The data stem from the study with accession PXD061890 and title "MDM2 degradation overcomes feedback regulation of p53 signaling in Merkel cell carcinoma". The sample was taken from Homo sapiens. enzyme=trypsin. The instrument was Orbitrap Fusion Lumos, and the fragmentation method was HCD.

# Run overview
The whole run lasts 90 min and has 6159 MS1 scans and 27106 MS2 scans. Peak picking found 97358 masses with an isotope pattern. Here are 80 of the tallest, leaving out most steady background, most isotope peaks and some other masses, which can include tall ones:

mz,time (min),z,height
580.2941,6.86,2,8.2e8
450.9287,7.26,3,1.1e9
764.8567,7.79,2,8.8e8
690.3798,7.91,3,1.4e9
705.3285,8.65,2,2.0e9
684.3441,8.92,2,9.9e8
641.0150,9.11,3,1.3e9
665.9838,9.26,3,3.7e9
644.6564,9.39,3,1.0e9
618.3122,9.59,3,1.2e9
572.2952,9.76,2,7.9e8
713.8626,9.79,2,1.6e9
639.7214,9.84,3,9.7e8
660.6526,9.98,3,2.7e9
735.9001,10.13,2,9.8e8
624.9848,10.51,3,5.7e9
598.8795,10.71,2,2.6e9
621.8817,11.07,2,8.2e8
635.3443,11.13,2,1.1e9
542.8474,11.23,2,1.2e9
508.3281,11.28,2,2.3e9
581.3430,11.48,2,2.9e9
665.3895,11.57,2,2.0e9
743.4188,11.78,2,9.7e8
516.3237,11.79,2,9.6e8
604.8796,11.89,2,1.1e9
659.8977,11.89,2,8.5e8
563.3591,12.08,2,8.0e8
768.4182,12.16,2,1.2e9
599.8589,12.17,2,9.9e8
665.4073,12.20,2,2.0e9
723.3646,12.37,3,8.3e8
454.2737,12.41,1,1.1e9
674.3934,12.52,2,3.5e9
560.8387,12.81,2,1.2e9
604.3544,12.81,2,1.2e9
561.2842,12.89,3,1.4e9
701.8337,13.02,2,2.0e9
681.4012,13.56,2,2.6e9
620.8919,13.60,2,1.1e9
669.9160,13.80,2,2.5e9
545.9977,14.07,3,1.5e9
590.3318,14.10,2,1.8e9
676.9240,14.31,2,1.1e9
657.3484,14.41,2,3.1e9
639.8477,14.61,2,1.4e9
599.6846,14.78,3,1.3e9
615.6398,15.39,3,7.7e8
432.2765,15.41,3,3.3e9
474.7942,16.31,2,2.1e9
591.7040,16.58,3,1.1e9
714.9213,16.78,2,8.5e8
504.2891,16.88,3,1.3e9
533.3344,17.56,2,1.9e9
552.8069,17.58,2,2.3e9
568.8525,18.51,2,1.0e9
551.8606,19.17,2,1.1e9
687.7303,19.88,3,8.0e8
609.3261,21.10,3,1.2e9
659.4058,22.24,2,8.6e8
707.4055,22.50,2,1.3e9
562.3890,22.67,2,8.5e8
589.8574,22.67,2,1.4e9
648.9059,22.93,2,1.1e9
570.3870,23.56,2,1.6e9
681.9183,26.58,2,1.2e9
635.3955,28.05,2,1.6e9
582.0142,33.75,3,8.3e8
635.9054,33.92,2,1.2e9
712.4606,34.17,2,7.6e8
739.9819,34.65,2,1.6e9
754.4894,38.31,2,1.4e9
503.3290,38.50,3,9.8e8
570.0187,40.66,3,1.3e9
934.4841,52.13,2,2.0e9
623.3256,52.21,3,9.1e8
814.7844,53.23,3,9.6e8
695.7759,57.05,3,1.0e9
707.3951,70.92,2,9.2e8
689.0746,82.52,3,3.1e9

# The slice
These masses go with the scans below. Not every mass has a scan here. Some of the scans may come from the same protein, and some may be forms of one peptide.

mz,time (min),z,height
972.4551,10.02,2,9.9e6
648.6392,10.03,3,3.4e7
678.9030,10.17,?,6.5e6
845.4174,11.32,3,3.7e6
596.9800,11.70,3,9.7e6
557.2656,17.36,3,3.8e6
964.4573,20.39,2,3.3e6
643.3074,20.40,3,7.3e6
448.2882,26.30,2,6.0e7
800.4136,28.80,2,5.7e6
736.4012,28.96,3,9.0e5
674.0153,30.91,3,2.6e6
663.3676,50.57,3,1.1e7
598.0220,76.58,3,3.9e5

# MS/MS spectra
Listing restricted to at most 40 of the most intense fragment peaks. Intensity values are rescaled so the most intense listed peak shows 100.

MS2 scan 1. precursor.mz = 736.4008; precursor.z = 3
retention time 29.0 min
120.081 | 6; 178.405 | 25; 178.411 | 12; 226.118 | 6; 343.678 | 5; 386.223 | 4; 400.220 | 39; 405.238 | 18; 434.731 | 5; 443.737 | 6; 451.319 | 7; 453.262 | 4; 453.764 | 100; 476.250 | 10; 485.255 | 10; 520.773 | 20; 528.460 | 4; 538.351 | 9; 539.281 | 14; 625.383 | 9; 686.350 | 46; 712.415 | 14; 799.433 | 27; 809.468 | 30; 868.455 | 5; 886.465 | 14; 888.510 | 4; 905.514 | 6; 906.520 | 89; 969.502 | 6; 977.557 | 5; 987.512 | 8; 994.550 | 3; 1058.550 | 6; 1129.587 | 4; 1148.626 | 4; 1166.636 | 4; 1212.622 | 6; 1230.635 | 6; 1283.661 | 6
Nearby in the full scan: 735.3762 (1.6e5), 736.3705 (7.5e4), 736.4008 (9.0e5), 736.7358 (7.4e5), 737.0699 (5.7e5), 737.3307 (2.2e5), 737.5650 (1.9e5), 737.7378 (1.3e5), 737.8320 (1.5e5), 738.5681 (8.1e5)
Identified fragments:
- y1, 451.32
- y2, 538.35
- y3, 625.38
- y4, 712.42
- y5, 809.47
- y5^2, 405.24
- y6, 906.52
- y6^2, 453.76
- y7, 977.56
- b2, 539.28
- b3, 686.35
- b4, 799.43
- b5, 886.47
- b6, 987.51
- b7, 1058.55
- b8, 1129.59
- b9, 1230.64
- y6-H2O, 888.51
- b5-H2O, 868.46
- b6-H2O, 969.50
- b7-CH4SO, 994.55
- b9-CH4SO, 1166.64
- b9-H2O, 1212.62
- b10-H2O, 1283.66
- immonium F, 120.08
Shortlist:
#1 (+304.21)-SM(+15.99)FLSTAATAPPSSSK(+304.21), probability 0.99
From: Serine/threonine-protein kinase PAK 6 (PAK6, Q9NQU5)

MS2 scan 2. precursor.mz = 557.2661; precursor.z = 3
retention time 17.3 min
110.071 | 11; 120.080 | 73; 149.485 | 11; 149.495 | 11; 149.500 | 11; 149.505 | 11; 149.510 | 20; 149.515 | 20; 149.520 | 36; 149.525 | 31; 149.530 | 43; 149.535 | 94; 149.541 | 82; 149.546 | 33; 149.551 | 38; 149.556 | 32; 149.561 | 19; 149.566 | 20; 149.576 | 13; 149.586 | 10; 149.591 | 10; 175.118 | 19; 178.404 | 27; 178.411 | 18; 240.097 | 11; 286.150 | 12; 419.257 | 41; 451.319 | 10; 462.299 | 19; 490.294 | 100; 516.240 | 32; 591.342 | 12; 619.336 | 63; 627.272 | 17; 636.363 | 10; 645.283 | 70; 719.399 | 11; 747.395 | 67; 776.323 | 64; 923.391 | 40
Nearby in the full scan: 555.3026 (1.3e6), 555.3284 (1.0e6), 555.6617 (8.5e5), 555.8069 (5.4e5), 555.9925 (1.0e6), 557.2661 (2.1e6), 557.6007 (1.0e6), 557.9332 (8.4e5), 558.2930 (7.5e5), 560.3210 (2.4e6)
Identified fragments:
- y1, 175.12
- y4, 516.24
- y5, 645.28
- y6, 776.32
- y7, 923.39
- b2, 419.26
- b3, 490.29
- b4, 619.34
- b5, 747.40
- y2-H2O, 286.15
- y5-H2O, 627.27
- a3, 462.30
- a4, 591.34
- a5, 719.40
- immonium F, 120.08
Shortlist:
#1 (+304.21)-GGAEQFMEET(-18.01)ER, probability 0.40
#2 (+304.21)-GGAEQFMEETE(-18.01)R, probability 0.35
#3 (+304.21)-GGAEQFMEE(-18.01)TER, probability 0.10
From: T-complex protein 1 subunit eta (CCT7, Q99832)

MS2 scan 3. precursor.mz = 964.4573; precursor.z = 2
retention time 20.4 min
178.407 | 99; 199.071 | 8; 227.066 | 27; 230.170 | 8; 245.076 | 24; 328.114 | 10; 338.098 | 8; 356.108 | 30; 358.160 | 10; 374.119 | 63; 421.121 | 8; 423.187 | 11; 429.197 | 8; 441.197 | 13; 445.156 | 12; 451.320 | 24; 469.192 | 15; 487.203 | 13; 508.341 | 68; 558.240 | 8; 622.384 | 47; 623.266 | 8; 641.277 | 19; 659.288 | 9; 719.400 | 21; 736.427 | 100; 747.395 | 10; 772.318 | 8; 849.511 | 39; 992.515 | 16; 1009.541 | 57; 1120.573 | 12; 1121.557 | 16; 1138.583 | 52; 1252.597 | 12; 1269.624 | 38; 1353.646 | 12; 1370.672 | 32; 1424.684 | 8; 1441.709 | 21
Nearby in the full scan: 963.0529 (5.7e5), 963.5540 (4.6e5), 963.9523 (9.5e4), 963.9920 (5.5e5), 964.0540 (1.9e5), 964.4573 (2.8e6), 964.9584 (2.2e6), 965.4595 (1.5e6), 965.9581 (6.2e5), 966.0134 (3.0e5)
Identified fragments:
- y1, 451.32
- y2, 508.34
- y3, 622.38
- y4, 736.43
- y5, 849.51
- y6, 1009.54
- y7, 1138.58
- y8, 1269.62
- y9, 1370.67
- y10, 1441.71
- b2, 245.08
- b3, 374.12
- b4, 487.20
- b5, 558.24
- b6, 659.29
- y4-NH3, 719.40
- y6-NH3, 992.52
- y7-H2O, 1120.57
- y7-NH3, 1121.56
- y8-NH3, 1252.60
- y9-NH3, 1353.65
- y10-NH3, 1424.68
- b2-H2O, 227.07
- b3-H2O, 356.11
- b4-H2O, 469.19
- b6-H2O, 641.28
- b7-H2O, 772.32
- int DEI, 358.16
- int MEC(+57.02), 421.12
- int DEIA, 429.20
Shortlist:
#1 EDEIATMEC(+57.02)INNGK(+304.21), probability 0.99
From: 4-trimethylaminobutyraldehyde dehydrogenase (ALDH9A1, P49189)

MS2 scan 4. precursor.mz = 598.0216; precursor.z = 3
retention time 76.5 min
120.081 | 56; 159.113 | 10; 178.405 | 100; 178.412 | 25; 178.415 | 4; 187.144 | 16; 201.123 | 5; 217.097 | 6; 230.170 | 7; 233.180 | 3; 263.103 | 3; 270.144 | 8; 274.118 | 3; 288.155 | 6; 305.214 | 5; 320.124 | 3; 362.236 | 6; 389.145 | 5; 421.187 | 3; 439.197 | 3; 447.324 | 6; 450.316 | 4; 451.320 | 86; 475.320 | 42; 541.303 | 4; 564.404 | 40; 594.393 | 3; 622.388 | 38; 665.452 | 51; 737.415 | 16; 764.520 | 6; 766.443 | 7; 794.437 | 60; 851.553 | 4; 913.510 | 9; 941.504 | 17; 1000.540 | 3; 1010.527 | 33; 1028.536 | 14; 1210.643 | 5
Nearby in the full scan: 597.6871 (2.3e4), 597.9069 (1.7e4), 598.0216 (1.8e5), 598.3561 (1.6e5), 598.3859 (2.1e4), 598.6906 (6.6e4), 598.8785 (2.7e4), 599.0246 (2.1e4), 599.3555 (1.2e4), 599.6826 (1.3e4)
Identified fragments:
- y1, 451.32
- y2, 564.40
- y3, 665.45
- y4, 764.52
- y5, 851.55
- b1, 362.24
- b2, 475.32
- b3, 622.39
- b4, 737.42
- b5, 794.44
- b6, 941.50
- b7, 1028.54
- b7-H2O, 1010.53
- b9-H2O, 1210.64
- a2, 447.32
- a3, 594.39
- a5, 766.44
- a6, 913.51
- a7, 1000.54
- int VT, 201.12
- int FN(+0.98), 263.10
- int SVT-H2O, 270.14
- int SVT, 288.16
- int FN(+0.98)G, 320.12
- immonium F, 120.08
- tag ion, 305.21
Shortlist:
#1 (+304.21)-GIFN(+0.98)GFSVTLK(+304.21), probability 0.99
From: Solute carrier family 25 member 3 (SLC25A3, Q00325)

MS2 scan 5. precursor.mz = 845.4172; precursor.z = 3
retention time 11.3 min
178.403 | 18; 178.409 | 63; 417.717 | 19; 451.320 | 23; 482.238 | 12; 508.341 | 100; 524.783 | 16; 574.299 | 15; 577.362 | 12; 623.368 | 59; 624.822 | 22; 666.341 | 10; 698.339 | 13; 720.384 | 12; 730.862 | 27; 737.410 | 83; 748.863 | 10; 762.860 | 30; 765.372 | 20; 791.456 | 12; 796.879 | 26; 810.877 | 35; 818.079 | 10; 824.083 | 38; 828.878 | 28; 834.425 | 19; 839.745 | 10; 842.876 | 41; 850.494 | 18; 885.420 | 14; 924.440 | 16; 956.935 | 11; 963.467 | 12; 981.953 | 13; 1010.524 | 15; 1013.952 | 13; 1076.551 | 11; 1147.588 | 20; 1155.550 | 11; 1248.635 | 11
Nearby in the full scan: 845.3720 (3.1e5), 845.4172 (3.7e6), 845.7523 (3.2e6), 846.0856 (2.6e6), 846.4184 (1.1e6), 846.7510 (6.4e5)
Identified fragments:
- y1, 451.32
- y2, 508.34
- y3, 623.37
- y4, 737.41
- y5, 850.49
- y6, 1010.52
- b4, 834.43
- b4^2, 417.72
- b5, 963.47
- b5^2, 482.24
- b6, 1076.55
- b7, 1147.59
- b7^2, 574.30
- b8, 1248.64
- b8^2, 624.82
- b9^2, 698.34
- b10^2, 762.86
- b11^2, 842.88
- b14^2, 1013.95
- y4-NH3, 720.38
- p-CH4SO^3, 824.08
- p-NH3^3, 839.75
Shortlist:
#1 (+304.21)-EREDEIATM(+15.99)EC(+57.02)INN(+0.98)GK(+304.21), probability 0.99
From: 4-trimethylaminobutyraldehyde dehydrogenase (ALDH9A1, P49189)

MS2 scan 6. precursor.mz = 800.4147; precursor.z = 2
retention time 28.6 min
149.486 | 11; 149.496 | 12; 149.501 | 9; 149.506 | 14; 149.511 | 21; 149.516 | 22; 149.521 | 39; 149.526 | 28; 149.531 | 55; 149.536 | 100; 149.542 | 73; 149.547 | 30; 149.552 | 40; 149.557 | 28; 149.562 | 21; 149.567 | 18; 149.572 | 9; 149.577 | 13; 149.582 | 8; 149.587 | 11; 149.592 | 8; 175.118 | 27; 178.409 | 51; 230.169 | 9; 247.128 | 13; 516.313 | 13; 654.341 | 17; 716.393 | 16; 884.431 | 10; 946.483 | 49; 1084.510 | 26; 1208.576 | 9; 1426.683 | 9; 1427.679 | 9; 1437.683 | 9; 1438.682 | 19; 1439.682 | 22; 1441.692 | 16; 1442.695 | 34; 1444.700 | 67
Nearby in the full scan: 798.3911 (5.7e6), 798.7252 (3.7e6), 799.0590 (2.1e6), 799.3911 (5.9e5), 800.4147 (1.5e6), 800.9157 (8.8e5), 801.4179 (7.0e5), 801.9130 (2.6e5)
Identified fragments:
- y1, 175.12
- y4, 516.31
- y6, 716.39
- y8, 946.48
- y10, 1208.58
- b3, 654.34
- b5, 884.43
- b7, 1084.51
Shortlist:
#1 (+304.21)-SFDTEAEVLER, probability 0.99
From: 4-trimethylaminobutyraldehyde dehydrogenase (ALDH9A1, P49189)

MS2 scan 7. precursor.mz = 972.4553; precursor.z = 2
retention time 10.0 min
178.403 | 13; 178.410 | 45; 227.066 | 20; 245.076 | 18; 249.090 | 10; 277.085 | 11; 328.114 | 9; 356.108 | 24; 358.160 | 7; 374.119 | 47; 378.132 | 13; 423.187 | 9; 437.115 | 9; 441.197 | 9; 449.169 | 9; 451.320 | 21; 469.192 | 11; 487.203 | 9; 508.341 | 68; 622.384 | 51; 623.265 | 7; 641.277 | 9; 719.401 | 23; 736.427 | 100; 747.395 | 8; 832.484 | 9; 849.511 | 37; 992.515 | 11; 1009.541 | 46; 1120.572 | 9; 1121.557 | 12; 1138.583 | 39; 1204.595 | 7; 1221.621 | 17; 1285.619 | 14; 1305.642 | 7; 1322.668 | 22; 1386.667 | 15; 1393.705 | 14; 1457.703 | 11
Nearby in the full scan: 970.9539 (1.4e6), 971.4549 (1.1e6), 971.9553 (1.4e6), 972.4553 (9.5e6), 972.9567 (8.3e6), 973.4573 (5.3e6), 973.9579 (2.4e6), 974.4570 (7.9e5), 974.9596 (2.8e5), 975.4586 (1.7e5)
Compared with scan 3, the neutral mass is about 16.00 Da heavier. The peaks in common include scan 3's b4, y1, y2, y3, y4, y5, y6 and y7. Shifted by that mass: that scan's y8 to 1285.62, y9 to 1386.67, y10 to 1457.70.
Identified fragments:
- y1, 451.32
- y2, 508.34
- y3, 622.38
- y4, 736.43
- y5, 849.51
- y6, 1009.54
- y7, 1138.58
- y8, 1285.62
- y9, 1386.67
- y10, 1457.70
- b2, 245.08
- b3, 374.12
- b4, 487.20
- y4-NH3, 719.40
- y5-NH3, 832.48
- y6-NH3, 992.52
- y7-H2O, 1120.57
- y7-NH3, 1121.56
- y8-CH4SO, 1221.62
- y9-CH4SO, 1322.67
- y10-CH4SO, 1393.71
- b2-H2O, 227.07
- b3-H2O, 356.11
- b4-H2O, 469.19
- b6-H2O, 641.28
- int TM(+15.99), 249.09
- int M(+15.99)E, 277.09
- int DEI, 358.16
- int TM(+15.99)E, 378.13
- int M(+15.99)EC(+57.02), 437.12
- int ATM(+15.99)E, 449.17
Shortlist:
#1 EDEIATM(+15.99)EC(+57.02)INNGK(+304.21), probability 0.99
From: 4-trimethylaminobutyraldehyde dehydrogenase (ALDH9A1, P49189)

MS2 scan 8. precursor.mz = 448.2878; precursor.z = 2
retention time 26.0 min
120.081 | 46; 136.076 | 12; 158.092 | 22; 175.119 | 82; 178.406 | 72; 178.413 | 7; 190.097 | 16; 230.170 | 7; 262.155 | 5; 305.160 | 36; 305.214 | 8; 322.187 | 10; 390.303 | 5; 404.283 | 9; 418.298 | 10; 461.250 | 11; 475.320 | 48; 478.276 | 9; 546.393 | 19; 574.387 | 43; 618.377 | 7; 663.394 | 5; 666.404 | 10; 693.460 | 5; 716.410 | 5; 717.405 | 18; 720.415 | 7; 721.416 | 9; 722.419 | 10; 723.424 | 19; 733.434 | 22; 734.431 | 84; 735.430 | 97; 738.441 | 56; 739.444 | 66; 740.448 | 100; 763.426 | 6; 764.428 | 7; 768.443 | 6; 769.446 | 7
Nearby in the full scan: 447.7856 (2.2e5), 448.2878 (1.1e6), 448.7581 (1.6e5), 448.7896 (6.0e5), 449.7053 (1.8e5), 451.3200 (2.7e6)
Identified fragments: -
Shortlist: unknown

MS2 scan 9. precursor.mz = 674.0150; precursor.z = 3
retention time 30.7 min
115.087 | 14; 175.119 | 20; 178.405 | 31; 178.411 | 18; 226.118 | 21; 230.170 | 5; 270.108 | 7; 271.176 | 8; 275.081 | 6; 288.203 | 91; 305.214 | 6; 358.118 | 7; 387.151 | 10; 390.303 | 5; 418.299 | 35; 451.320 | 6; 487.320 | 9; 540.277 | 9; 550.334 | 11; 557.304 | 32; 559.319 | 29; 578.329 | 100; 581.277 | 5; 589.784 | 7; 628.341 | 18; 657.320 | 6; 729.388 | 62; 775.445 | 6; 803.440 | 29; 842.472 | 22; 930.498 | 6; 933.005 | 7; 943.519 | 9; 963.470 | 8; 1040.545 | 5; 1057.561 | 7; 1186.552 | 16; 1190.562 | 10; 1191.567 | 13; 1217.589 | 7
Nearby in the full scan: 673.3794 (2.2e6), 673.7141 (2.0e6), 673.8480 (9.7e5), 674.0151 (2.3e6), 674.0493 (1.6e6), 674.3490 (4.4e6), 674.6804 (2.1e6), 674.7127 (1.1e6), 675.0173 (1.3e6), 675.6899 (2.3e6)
Identified fragments:
- y1, 175.12
- y2, 288.20
- y5, 557.30
- y6, 628.34
- y7, 729.39
- y8, 842.47
- y9, 943.52
- y10, 1057.56
- y11, 1217.59
- b1, 418.30
- b2, 578.33
- b4, 803.44
- b5, 963.47
- y2-NH3, 271.18
- y5-NH3, 540.28
- y10-NH3, 1040.55
- a1, 390.30
- a2, 550.33
- a4, 775.45
- int PQ, 226.12
- int PGD, 270.11
- int C(+57.02)N, 275.08
- tag ion, 305.21
Shortlist:
#1 (+304.21)-LC(+57.02)PQC(+57.02)NTITAPGDLR, probability 0.99
From: E3 ubiquitin-protein ligase RNF220 (RNF220, Q5VTB9)

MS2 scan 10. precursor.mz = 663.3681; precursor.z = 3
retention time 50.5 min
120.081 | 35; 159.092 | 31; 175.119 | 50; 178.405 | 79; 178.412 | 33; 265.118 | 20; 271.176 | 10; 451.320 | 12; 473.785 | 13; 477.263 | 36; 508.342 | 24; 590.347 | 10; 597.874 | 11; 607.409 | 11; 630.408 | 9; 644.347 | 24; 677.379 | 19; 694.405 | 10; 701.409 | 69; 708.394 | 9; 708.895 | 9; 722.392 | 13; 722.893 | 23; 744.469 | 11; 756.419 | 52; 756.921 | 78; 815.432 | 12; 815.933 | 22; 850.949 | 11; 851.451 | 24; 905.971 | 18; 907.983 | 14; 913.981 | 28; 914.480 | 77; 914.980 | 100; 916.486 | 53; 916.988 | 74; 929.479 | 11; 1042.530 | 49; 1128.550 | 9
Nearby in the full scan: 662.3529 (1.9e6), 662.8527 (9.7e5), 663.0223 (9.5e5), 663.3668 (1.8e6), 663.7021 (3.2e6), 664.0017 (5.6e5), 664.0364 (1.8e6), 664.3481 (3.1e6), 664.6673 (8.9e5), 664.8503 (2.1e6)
Identified fragments:
- y1, 175.12
- y6, 701.41
- y9, 1042.53
- y13^2, 756.42
- b2, 477.26
- b3, 590.35
- b4, 677.38
- b6^2, 473.79
- b9^2, 644.35
- b11^2, 722.39
- b12^2, 815.43
- b13^2, 850.95
- y2-NH3, 271.18
- immonium W, 159.09
- y13^2 13C, 756.92
- b12^2 13C, 815.93
Shortlist:
#1 (+304.21)-GDLSLRPEDGVWALR, probability 0.99
From: Tripartite motif-containing protein 26 (TRIM26, Q12899)

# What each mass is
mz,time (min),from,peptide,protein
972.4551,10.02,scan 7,EDEIATM(+15.99)EC(+57.02)INNGK(+304.21),ALDH9A1
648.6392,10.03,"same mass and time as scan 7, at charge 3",EDEIATM(+15.99)EC(+57.02)INNGK(+304.21),ALDH9A1
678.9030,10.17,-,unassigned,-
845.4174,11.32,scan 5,(+304.21)-EREDEIATM(+15.99)EC(+57.02)INN(+0.98)GK(+304.21),ALDH9A1
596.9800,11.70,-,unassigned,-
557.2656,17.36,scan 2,(+304.21)-GGAEQFMEET(-18.01)ER (site uncertain),CCT7
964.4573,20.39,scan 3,EDEIATMEC(+57.02)INNGK(+304.21),ALDH9A1
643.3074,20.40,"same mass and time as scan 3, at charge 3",EDEIATMEC(+57.02)INNGK(+304.21),ALDH9A1
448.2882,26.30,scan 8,unassigned,-
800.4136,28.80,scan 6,(+304.21)-SFDTEAEVLER,ALDH9A1
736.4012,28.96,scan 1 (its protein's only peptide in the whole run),(+304.21)-SM(+15.99)FLSTAATAPPSSSK(+304.21),PAK6 (rests on one peptide)
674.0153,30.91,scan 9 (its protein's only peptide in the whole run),(+304.21)-LC(+57.02)PQC(+57.02)NTITAPGDLR,RNF220 (rests on one peptide)
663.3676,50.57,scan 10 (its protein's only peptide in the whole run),(+304.21)-GDLSLRPEDGVWALR,TRIM26 (rests on one peptide)
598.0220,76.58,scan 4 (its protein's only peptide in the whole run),(+304.21)-GIFN(+0.98)GFSVTLK(+304.21),SLC25A3 (rests on one peptide)

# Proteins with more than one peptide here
- Scans 3, 5, 6 and 7: 3 peptides of 4-trimethylaminobutyraldehyde dehydrogenase (ALDH9A1, P49189). These scans cover residues 86-101 and 401-411 of its 494 residues.